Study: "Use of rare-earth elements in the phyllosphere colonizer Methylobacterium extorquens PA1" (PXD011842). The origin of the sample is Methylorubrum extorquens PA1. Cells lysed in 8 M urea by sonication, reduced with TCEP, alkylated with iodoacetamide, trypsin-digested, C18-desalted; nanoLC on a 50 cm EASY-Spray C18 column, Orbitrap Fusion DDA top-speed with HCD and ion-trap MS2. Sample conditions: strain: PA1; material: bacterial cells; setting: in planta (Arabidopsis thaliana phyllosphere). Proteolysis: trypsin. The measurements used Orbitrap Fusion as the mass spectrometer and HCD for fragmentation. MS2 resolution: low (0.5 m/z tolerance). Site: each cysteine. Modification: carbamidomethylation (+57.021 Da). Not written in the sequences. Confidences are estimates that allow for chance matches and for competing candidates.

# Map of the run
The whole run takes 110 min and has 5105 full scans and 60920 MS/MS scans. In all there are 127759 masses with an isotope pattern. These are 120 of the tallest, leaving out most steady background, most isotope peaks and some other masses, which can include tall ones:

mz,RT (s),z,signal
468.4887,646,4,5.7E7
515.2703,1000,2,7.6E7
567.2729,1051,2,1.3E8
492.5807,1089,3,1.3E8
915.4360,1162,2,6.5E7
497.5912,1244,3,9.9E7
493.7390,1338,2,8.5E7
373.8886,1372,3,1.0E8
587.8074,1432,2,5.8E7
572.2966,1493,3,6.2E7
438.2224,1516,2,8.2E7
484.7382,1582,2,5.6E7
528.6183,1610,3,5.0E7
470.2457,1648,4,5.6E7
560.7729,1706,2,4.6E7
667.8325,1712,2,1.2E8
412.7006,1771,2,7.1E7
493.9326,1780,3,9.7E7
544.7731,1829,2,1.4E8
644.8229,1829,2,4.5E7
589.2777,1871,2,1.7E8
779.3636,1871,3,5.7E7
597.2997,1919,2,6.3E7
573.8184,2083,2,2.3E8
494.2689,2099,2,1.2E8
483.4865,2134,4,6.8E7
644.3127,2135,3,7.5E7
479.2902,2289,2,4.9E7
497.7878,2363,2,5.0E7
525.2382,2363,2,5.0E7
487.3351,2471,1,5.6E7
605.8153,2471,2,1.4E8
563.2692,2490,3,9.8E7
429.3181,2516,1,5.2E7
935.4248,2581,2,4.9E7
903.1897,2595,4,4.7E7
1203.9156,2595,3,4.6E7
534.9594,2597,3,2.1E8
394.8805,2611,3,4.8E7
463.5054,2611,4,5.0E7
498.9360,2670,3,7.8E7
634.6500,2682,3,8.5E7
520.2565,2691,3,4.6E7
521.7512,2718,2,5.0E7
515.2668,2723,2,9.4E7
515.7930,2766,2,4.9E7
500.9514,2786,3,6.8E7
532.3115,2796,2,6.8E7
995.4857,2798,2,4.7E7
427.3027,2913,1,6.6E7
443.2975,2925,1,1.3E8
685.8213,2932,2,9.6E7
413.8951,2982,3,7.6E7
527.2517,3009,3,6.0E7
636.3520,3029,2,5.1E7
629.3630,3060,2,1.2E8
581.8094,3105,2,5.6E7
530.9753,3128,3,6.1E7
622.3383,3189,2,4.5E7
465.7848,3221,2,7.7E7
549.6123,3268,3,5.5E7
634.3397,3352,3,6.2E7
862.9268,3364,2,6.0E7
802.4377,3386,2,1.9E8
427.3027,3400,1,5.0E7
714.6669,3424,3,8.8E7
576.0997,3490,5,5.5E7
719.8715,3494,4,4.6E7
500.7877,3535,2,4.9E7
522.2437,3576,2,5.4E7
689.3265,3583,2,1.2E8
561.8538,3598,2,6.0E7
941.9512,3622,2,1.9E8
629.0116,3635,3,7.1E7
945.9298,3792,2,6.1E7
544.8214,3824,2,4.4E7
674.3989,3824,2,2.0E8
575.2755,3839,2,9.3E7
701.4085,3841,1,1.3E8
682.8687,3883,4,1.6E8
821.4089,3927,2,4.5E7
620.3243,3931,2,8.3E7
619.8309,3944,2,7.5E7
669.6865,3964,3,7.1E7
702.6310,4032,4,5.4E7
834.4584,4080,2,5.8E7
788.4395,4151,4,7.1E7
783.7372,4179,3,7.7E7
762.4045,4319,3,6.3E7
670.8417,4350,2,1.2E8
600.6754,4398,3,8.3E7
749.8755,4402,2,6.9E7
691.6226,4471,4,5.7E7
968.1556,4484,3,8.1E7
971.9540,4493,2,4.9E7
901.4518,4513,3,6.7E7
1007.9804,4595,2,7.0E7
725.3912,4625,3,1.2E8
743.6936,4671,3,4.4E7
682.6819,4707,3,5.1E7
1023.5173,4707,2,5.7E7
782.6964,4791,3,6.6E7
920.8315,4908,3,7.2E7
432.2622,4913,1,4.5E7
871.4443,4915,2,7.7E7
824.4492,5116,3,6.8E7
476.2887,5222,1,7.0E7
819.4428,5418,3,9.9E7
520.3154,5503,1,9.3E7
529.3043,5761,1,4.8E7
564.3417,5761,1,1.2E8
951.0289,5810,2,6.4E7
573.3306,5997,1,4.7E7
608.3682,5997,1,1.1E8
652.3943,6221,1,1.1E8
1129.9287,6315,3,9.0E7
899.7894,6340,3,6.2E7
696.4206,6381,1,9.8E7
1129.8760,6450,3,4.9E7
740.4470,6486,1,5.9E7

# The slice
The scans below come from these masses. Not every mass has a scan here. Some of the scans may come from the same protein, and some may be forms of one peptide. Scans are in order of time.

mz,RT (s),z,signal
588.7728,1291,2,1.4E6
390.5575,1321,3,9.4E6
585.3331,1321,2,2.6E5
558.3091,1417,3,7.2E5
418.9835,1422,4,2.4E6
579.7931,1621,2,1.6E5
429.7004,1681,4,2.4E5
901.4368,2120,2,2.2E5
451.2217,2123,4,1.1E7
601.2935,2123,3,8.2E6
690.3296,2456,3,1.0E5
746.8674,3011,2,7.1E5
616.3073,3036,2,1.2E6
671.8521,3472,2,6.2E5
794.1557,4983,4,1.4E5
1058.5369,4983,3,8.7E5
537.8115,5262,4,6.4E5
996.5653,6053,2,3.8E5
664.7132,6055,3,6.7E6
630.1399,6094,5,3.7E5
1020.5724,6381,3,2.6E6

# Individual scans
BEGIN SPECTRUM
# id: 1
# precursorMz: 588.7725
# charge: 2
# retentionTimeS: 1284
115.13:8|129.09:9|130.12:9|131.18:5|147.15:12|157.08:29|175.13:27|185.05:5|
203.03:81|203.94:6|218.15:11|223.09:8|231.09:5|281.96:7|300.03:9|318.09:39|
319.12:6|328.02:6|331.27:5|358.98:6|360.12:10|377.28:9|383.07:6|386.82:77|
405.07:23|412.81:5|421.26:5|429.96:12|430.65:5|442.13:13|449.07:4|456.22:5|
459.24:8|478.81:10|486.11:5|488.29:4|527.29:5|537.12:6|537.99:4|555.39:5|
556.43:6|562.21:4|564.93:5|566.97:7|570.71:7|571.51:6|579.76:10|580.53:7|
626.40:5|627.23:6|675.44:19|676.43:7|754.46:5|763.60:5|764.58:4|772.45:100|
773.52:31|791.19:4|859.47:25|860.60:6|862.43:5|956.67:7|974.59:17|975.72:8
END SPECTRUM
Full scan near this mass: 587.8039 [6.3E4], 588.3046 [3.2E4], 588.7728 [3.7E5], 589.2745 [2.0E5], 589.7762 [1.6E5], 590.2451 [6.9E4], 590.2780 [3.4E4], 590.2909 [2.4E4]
Top candidate: SDDSPSEQLAK
P(correct): 0.99
Fragment matches: 147.15: y1 | 218.15: y2 | 331.27: y3 | 459.24: y4 | 675.44: y6 | 772.45: y7 | 386.82: y7^2+ | 859.47: y8 | 974.59: y9 | 203.03: b2 | 318.09: b3 | 405.07: b4 | 129.09: y1-H2O | 754.46: y7-H2O | 478.81: y9-H2O^2+ | 185.05: b2-H2O | 300.03: b3-H2O | 175.13: a2 | 579.76: precursor-H2O^2+ | 676.43: y6 isotope | 773.52: y7 isotope | 860.60: y8 isotope | 975.72: y9 isotope

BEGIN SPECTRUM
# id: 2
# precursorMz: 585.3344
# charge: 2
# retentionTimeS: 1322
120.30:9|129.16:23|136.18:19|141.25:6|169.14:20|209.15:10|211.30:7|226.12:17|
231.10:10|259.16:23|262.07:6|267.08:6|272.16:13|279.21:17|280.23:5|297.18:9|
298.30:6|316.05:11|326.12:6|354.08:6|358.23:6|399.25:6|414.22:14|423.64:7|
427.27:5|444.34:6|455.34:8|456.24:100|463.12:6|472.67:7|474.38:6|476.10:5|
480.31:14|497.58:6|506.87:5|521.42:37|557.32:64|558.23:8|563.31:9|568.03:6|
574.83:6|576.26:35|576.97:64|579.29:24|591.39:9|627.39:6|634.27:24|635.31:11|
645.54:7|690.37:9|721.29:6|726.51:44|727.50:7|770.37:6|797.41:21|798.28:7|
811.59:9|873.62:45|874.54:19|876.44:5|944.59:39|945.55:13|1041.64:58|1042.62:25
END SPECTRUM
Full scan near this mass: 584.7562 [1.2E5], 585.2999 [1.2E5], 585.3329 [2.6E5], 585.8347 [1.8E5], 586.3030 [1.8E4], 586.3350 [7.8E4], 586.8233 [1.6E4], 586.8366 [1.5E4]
Top candidate: KPAFFVAHPR
P(correct): 0.98
Fragment matches: 272.16: y2 | 480.31: y4 | 579.29: y5 | 726.51: y6 | 873.62: y7 | 944.59: y8 | 1041.64: y9 | 521.42: y9^2+ | 226.12: b2 | 297.18: b3 | 444.34: b4 | 591.39: b5 | 690.37: b6 | 209.15: b2-NH3 | 279.21: b3-H2O | 427.27: b4-NH3 | 576.26: precursor-H2O^2+ | 120.30: F immonium | 727.50: y6 isotope | 874.54: y7 isotope | 945.55: y8 isotope | 1042.62: y9 isotope

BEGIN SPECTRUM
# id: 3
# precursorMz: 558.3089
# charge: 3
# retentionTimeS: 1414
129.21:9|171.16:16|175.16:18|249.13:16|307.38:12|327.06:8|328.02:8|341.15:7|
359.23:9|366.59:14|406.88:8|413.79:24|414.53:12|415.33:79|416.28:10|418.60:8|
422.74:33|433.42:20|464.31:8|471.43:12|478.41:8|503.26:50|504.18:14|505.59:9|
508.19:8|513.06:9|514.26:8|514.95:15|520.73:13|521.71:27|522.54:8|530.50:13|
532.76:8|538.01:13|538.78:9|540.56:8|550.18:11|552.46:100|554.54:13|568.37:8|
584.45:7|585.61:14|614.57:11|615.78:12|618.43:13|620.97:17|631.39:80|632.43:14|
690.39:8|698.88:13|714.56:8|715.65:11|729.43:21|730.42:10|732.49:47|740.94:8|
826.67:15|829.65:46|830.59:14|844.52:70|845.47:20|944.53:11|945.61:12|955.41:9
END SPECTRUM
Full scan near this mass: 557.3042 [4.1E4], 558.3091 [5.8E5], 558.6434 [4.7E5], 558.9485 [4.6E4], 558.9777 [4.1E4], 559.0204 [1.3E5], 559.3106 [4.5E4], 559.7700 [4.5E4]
Top candidate: IYRPAKDPTQSGLAR
P(correct): 0.99
Fragment matches: 175.16: y1 | 359.23: y3 | 503.26: y5 | 631.39: y6 | 732.49: y7 | 829.65: y8 | 944.53: y9 | 698.88: y13^2+ | 530.50: b4 | 729.43: b6 | 844.52: b7 | 422.74: b7^2+ | 471.43: b8^2+ | 714.56: b13^2+ | 341.15: y3-H2O | 584.45: b5-NH3 | 413.79: b7-H2O^2+ | 740.94: b14-H2O^2+ | 249.13: a2 | 415.33: y8^2+ or b3-H2O | 552.46: precursor-H2O^3+ | 504.18: y5 isotope | 632.43: y6 isotope | 730.42: b6 isotope | 830.59: y8 isotope | 845.47: b7 isotope

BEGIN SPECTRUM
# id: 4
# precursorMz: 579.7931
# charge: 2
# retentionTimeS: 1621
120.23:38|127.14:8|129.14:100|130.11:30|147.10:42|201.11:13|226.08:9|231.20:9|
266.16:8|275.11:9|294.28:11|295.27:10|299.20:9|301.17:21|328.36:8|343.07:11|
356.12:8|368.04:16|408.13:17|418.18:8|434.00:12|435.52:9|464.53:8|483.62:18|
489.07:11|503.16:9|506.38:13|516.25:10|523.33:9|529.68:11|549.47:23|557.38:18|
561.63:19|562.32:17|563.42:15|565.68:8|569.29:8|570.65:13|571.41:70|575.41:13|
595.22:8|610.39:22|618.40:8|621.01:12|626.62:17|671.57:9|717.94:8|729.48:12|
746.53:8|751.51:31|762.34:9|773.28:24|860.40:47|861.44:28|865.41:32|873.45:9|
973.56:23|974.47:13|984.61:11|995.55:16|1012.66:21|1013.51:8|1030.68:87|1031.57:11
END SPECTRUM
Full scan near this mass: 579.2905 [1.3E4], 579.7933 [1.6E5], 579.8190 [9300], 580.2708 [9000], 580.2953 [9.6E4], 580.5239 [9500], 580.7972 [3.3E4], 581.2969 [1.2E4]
Top candidate: KGLSYSDNFK
P(correct): 0.99
Fragment matches: 147.10: y1 | 294.28: y2 | 408.13: y3 | 523.33: y4 | 610.39: y5 | 773.28: y6 | 860.40: y7 | 973.56: y8 | 1030.68: y9 | 299.20: b3 | 549.47: b5 | 751.51: b7 | 865.41: b8 | 1012.66: b9 | 129.14: y1-H2O | 618.40: b6-H2O | 995.55: b9-NH3 | 120.23: F immonium | 861.44: y7 isotope | 974.47: y8 isotope | 1031.57: y9 isotope

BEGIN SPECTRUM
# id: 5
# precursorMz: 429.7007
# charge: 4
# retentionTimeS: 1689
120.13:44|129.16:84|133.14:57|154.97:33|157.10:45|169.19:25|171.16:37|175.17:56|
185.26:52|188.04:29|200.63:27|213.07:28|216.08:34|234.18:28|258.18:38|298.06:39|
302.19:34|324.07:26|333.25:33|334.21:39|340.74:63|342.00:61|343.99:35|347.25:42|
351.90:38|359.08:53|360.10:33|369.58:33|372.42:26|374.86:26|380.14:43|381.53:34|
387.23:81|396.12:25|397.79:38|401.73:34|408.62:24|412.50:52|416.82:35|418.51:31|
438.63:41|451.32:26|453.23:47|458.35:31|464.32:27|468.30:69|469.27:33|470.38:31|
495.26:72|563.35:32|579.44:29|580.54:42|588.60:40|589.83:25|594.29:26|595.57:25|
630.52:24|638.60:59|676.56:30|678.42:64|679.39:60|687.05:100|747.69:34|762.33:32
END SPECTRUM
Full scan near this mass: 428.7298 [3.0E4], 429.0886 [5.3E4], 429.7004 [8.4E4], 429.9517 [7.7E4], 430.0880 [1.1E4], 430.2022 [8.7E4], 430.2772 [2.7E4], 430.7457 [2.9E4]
Top candidate: none found

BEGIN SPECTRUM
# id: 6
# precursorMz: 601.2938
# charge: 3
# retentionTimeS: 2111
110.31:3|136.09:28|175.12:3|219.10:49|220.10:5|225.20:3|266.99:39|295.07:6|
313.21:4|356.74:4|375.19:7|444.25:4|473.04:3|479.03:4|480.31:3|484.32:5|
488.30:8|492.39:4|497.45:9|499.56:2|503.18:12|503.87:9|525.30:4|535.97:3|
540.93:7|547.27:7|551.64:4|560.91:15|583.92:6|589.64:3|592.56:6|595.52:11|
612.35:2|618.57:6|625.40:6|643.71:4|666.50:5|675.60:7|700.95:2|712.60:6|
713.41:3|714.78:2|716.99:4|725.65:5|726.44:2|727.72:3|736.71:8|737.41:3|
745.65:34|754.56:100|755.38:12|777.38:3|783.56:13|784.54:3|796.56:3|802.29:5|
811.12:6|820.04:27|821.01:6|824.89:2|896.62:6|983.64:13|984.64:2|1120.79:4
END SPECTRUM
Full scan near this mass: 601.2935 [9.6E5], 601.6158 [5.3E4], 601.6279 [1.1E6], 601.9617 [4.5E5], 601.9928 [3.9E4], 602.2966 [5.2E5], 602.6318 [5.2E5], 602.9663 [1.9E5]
Top candidate: YMGTNDHSIASHLVTR
P(correct): 0.99
Fragment matches: 175.12: y1 | 375.19: y3 | 488.30: y4 | 625.40: y5 | 712.60: y6 | 783.56: y7 | 896.62: y8 | 983.64: y9 | 492.39: y9^2+ | 1120.79: y10 | 560.91: y10^2+ | 618.57: y11^2+ | 675.60: y12^2+ | 754.56: y14^2+ | 820.04: y15^2+ | 295.07: b2 | 745.65: y14-H2O^2+ | 497.45: y14-H2O^3+ | 266.99: a2 | 595.52: precursor-H2O^3+ | 110.31: H immonium | 136.09: Y immonium | 713.41: y6 isotope | 784.54: y7 isotope | 984.64: y9 isotope

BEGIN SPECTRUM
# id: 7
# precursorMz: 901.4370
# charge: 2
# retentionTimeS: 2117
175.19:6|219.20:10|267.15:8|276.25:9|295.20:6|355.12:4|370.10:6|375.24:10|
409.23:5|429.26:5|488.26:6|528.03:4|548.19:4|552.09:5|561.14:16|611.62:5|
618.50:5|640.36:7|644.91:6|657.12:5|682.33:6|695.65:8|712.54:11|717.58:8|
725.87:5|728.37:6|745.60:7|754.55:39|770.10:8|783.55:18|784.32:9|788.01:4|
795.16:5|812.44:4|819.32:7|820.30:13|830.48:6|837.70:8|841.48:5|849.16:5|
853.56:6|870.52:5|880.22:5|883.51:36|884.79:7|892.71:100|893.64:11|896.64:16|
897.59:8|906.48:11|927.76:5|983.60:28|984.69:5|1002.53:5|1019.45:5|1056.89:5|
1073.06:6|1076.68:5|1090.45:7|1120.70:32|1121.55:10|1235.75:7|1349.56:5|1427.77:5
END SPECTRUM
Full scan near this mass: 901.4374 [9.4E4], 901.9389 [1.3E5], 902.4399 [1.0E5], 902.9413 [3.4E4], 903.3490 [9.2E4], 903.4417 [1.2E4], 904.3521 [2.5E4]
The same neutral mass as scan 6, at another charge and at about the same time. Shared peaks include that scan's y7, y8, y9, y10, y10^2+, y11^2+, y14^2+ and y15^2+.
Top candidate: YMGTNDHSIASHLVTR
P(correct): 0.99
Fragment matches: 175.19: y1 | 276.25: y2 | 375.24: y3 | 488.26: y4 | 712.54: y6 | 783.55: y7 | 896.64: y8 | 983.60: y9 | 1120.70: y10 | 561.14: y10^2+ | 1235.75: y11 | 618.50: y11^2+ | 754.55: y14^2+ | 820.30: y15^2+ | 295.20: b2 | 682.33: b6 | 819.32: b7 | 906.48: b8 | 1019.45: b9 | 1090.45: b10 | 1427.77: b13 | 1002.53: b9-NH3 | 267.15: a2 | 892.71: precursor-H2O^2+ | 897.59: y8 isotope | 984.69: y9 isotope | 1121.55: y10 isotope

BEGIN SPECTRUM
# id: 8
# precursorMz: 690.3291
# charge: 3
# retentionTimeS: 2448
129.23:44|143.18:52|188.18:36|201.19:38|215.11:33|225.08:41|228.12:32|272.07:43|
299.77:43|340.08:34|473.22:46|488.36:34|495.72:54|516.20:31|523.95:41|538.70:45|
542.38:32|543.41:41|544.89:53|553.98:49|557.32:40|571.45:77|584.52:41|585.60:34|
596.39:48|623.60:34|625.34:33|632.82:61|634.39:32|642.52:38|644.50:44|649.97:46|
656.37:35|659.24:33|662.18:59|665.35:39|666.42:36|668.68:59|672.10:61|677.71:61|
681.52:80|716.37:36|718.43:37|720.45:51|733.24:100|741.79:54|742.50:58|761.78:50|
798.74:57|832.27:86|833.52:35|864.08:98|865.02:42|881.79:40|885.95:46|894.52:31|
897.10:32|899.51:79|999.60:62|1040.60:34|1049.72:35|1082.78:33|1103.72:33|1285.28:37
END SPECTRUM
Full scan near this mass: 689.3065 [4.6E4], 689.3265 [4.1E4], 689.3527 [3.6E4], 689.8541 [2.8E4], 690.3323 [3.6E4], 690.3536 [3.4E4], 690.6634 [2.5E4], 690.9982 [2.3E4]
Top candidate: AAEAMIQATAAHAPSDDAATR
P(correct): 0.99
Fragment matches: 832.27: y8 | 1040.60: y10 | 642.52: y13^2+ | 677.71: y14^2+ | 741.79: y15^2+ | 798.74: y16^2+ | 864.08: y17^2+ | 899.51: y18^2+ | 999.60: y20^2+ | 143.18: b2 | 272.07: b3

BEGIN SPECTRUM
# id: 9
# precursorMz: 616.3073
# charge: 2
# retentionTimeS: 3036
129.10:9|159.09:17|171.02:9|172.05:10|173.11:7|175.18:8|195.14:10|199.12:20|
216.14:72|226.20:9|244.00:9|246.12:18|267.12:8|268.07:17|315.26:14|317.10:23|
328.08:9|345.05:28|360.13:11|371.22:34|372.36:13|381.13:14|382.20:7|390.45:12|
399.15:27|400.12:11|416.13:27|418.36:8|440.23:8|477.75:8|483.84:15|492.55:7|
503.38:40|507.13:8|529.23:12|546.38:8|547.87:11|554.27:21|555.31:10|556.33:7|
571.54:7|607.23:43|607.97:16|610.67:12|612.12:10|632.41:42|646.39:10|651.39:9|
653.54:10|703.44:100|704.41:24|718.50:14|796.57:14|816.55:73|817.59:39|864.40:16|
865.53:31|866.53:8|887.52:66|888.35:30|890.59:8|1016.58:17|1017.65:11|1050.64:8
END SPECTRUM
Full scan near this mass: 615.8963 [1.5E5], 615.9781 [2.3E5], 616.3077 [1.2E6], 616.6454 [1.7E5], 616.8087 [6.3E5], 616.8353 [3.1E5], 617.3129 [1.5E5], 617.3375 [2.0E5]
Top candidate: TNEALAEWAAR
P(correct): 0.99
Fragment matches: 175.18: y1 | 246.12: y2 | 503.38: y4 | 632.41: y5 | 703.44: y6 | 816.55: y7 | 887.52: y8 | 1016.58: y9 | 216.14: b2 | 345.05: b3 | 416.13: b4 | 529.23: b5 | 199.12: b2-NH3 | 328.08: b3-NH3 | 399.15: b4-NH3 | 317.10: y3 or a3 | 607.23: precursor-H2O^2+ | 159.09: W immonium | 704.41: y6 isotope | 817.59: y7 isotope | 888.35: y8 isotope | 1017.65: y9 isotope

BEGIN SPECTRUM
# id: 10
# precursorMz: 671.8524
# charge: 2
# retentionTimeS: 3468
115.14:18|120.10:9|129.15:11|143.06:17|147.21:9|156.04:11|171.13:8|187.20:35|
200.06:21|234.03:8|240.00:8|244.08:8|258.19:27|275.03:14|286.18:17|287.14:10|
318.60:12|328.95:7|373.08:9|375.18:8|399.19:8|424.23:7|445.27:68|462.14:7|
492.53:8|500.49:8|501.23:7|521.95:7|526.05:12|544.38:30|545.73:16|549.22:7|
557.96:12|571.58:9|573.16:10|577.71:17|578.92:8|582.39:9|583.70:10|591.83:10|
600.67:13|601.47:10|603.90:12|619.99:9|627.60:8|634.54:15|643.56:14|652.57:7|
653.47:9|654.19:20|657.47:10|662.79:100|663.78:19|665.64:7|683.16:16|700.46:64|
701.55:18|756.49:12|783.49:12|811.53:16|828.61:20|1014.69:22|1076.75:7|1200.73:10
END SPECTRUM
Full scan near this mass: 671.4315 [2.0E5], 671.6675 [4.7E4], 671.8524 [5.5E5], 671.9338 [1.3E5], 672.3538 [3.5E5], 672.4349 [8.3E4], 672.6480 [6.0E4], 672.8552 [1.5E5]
Top candidate: [+43.0058]-VGEGEQGVVGLQK
P(correct): 0.85
Fragment matches: 147.21: y1 | 275.03: y2 | 445.27: y4 | 544.38: y5 | 643.56: y6 | 700.46: y7 | 828.61: y8 | 1014.69: y10 | 1200.73: y12 | 143.06: b1 | 200.06: b2 | 328.95: b3 | 129.15: y1-H2O | 258.19: y2-NH3 | 811.53: y8-NH3 | 115.14: a1 | 662.79: precursor-H2O^2+ | 701.55: y7 isotope

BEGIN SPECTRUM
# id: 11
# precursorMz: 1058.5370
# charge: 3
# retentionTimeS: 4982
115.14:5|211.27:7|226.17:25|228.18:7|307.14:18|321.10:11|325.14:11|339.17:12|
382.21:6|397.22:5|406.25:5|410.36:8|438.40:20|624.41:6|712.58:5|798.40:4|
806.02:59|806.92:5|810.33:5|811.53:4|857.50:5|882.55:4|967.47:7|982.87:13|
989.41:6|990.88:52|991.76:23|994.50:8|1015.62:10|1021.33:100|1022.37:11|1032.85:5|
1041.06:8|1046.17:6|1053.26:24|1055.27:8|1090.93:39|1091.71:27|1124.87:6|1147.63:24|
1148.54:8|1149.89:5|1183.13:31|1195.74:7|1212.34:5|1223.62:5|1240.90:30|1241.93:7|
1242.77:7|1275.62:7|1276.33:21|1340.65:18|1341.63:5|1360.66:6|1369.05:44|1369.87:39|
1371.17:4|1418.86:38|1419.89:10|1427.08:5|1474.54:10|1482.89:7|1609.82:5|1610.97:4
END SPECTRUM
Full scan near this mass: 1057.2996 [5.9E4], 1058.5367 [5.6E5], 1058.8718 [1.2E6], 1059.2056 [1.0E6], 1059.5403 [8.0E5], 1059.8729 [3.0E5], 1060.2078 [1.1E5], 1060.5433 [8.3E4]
Top candidate: LPQVGEADAIAEPSADLRVPFAQSGTFVCK
P(correct): 0.99
Fragment matches: 307.14: y2 | 406.25: y3 | 798.40: y7 | 1340.65: y12 | 1609.82: y14 | 990.88: y18^2+ | 1055.27: y19^2+ | 1090.93: y20^2+ | 1275.62: y24^2+ | 1369.05: y26^2+ | 1021.33: y29^3+ | 211.27: b2 | 339.17: b3 | 438.40: b4 | 624.41: b6 | 810.33: b8 | 994.50: b10 | 1015.62: b20^2+ | 1124.87: b22^2+ | 1046.17: y19-H2O^2+ | 321.10: b3-H2O | 1360.66: b14-H2O | 410.36: a4 | 982.87: y28-H2O^3+ or y28-NH3^3+ | 1341.63: y12 isotope | 1610.97: y14 isotope

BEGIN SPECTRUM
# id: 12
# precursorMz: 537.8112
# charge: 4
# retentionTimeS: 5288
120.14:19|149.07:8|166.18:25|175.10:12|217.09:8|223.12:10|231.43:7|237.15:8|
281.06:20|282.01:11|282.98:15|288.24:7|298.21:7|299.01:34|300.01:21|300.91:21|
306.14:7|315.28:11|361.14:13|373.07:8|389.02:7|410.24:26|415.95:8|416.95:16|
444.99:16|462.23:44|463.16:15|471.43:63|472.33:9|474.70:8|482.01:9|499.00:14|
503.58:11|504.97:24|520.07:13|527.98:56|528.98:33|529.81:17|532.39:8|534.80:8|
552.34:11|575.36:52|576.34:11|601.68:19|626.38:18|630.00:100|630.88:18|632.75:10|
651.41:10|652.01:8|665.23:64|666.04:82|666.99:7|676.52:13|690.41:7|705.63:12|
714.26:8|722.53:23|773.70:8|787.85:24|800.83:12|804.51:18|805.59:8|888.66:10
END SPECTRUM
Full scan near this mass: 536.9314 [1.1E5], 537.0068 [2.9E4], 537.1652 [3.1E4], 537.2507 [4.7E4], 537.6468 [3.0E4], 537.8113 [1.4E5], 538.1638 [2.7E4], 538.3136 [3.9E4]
Top candidate: RGVPPVVVHLFGAPFITWR
P(correct): 0.99
Fragment matches: 175.10: y1 | 361.14: y2 | 462.23: y3 | 575.36: y4 | 288.24: y4^2+ | 410.24: b4 | 804.51: b8 | 471.43: b9^2+ | 527.98: b10^2+ | 601.68: b11^2+ | 630.00: b12^2+ | 722.53: y12^2+ or y5 | 120.14: F immonium | 463.16: y3 isotope | 576.34: y4 isotope | 805.59: b8 isotope

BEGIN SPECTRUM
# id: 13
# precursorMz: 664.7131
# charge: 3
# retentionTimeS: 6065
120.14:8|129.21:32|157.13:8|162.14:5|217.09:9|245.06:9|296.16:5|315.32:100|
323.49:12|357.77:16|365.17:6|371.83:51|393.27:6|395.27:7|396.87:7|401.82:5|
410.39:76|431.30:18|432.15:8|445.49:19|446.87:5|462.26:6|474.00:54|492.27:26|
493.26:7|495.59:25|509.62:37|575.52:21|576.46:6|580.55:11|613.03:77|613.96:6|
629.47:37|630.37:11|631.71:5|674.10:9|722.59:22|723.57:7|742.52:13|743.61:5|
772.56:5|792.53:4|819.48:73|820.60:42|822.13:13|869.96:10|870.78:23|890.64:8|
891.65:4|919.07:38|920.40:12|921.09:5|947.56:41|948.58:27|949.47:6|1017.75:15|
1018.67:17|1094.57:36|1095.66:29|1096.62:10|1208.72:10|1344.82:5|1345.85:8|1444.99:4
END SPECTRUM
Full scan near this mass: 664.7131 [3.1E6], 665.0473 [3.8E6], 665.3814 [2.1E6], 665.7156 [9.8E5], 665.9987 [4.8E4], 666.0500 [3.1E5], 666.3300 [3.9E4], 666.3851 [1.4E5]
Compared with scan 12, this peptide measures about 156.10 Da lighter. Recurring here: scan 12's y3 and y4. Shifted by that mass, divided by the ion's charge: that scan's b9^2+ to 393.27 (b8^2+ here).
Top candidate: GVPPVVVHLFGAPFITWR
P(correct): 0.99
Fragment matches: 462.26: y3 | 575.52: y4 | 819.48: y6 | 410.39: y6^2+ | 890.64: y7 | 947.56: y8 | 1094.57: y9 | 1344.82: y11 | 869.96: y15^2+ | 580.55: y15^3+ | 613.03: y16^3+ | 157.13: b2 | 393.27: b8^2+ | 129.21: a2 | 722.59: y12^2+ or y5 | 120.14: F immonium | 576.46: y4 isotope | 820.60: y6 isotope | 891.65: y7 isotope | 948.58: y8 isotope | 1095.66: y9 isotope

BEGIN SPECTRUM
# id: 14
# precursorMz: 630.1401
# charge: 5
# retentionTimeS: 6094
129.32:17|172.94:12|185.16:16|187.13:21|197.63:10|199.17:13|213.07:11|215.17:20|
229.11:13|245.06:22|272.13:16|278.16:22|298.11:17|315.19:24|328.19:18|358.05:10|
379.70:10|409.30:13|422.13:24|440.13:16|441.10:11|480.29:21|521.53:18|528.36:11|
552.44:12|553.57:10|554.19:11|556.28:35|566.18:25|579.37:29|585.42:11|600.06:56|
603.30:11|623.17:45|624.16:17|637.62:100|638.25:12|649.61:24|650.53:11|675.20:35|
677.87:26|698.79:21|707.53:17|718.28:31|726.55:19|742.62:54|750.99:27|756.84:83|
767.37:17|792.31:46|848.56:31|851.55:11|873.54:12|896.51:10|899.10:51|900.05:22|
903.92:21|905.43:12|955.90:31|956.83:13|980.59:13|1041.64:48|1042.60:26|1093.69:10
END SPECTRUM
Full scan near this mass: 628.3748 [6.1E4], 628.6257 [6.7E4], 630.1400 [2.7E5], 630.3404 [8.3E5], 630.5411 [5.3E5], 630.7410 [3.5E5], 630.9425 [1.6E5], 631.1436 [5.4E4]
Relative to scan 2, this peptide measures about 1977.01 Da heavier. The peaks in common include that scan's y2, y4, y5, y7, y9 and y9^2+.
Top candidate: SGPPTPDDLDELLTLVWKKPAFFVAHPR
P(correct): 0.99
Fragment matches: 272.13: y2 | 409.30: y3 | 480.29: y4 | 579.37: y5 | 873.54: y7 | 1041.64: y9 | 521.53: y9^2+ | 585.42: y10^2+ | 649.61: y11^2+ | 742.62: y12^2+ | 792.31: y13^2+ | 848.56: y14^2+ | 566.18: y14^3+ | 899.10: y15^2+ | 600.06: y15^3+ | 955.90: y16^2+ | 637.62: y16^3+ | 675.20: y17^3+ | 718.28: y18^3+ | 756.84: y19^3+ | 440.13: b5 | 767.37: b8 | 422.13: b5-H2O | 980.59: b18-H2O^2+ | 726.55: y6 or b14^2+ | 1042.60: y9 isotope

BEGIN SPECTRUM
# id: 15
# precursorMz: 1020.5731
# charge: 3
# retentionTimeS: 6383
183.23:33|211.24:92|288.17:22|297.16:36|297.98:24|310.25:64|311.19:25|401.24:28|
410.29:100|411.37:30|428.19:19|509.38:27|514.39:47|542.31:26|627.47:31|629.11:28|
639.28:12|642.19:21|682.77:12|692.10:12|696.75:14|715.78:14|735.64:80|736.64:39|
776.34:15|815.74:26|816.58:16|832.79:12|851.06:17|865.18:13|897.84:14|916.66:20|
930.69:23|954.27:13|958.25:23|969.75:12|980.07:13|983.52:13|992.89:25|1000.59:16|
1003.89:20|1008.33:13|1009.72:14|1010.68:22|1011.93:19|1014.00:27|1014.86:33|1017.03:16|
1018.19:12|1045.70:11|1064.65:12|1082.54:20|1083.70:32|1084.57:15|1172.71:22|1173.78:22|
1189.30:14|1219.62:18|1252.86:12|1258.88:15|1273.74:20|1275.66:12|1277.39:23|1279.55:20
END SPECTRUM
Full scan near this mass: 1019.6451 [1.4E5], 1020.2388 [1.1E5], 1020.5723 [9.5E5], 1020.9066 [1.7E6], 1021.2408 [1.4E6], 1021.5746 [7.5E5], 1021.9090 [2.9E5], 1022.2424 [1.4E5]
Top candidate: [+43.0058]-GVPLVPSDKLPIDTDPVTGAQTTSILLLR
P(correct): 0.90
Fragment matches: 288.17: y2 | 401.24: y3 | 514.39: y4 | 627.47: y5 | 916.66: y8 | 1172.71: y11 | 1273.74: y12 | 735.64: y14^2+ | 297.16: b3 | 410.29: b4 | 509.38: b5 | 1173.78: b23^2+ | 1014.86: precursor-H2O^3+ | 411.37: b4 isotope

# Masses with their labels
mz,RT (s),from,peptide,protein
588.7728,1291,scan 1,SDDSPSEQLAK,Uncharacterized protein (A0A2N9AZ30)
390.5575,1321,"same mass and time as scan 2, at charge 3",KPAFFVAHPR,eshA
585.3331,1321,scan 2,KPAFFVAHPR,eshA
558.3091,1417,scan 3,IYRPAKDPTQSGLAR,ETC complex I subunit (A0A1S1P4B8)
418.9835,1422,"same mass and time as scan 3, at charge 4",IYRPAKDPTQSGLAR,ETC complex I subunit (A0A1S1P4B8)
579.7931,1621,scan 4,KGLSYSDNFK,ETC complex I subunit (A0A1S1P4B8)
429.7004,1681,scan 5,not assigned,-
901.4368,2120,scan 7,YMGTNDHSIASHLVTR,eshA
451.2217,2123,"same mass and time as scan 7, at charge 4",YMGTNDHSIASHLVTR,eshA
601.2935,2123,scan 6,YMGTNDHSIASHLVTR,eshA
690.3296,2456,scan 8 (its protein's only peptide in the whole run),AAEAMIQATAAHAPSDDAATR,Metal-dependent HD superfamily phosphohydrolase (A0A2N9AVH3) (rests on one peptide)
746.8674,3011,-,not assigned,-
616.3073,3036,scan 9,TNEALAEWAAR,Uncharacterized protein (A0A2N9AZ30)
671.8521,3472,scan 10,[+43.0058]-VGEGEQGVVGLQK,eshA
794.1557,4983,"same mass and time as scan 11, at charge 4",LPQVGEADAIAEPSADLRVPFAQSGTFVCK,GcrA cell cycle regulator (A0A1S1PBN2)
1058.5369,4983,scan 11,LPQVGEADAIAEPSADLRVPFAQSGTFVCK,GcrA cell cycle regulator (A0A1S1PBN2)
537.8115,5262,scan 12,RGVPPVVVHLFGAPFITWR,eshA
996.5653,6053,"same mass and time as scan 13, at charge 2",GVPPVVVHLFGAPFITWR,eshA
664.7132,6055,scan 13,GVPPVVVHLFGAPFITWR,eshA
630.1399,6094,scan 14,SGPPTPDDLDELLTLVWKKPAFFVAHPR,eshA
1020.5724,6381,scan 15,[+43.0058]-GVPLVPSDKLPIDTDPVTGAQTTSILLLR,eshA

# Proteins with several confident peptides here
- Scans 1 and 9: 2 peptides of Uncharacterized protein (KEC54_02080, A0A2N9AZ30, Methylorubrum extorquens). These scans cover residues 2-23 of its 64 residues.
- Scans 2, 6, 7, 10, 12, 13, 14 and 15: 7 peptides of Cyclic nucleotide-binding domain-containing protein (eshA, A0A1P8QJB3, Methylorubrum extorquens). These scans cover residues 307-334, 346-406 and 421-436 of its 463 residues.
- Scans 3 and 4: 2 peptides of ETC complex I subunit (BK022_03090, A0A1S1P4B8, Methylorubrum extorquens). These scans cover residues 6-20 and 85-94 of its 103 residues.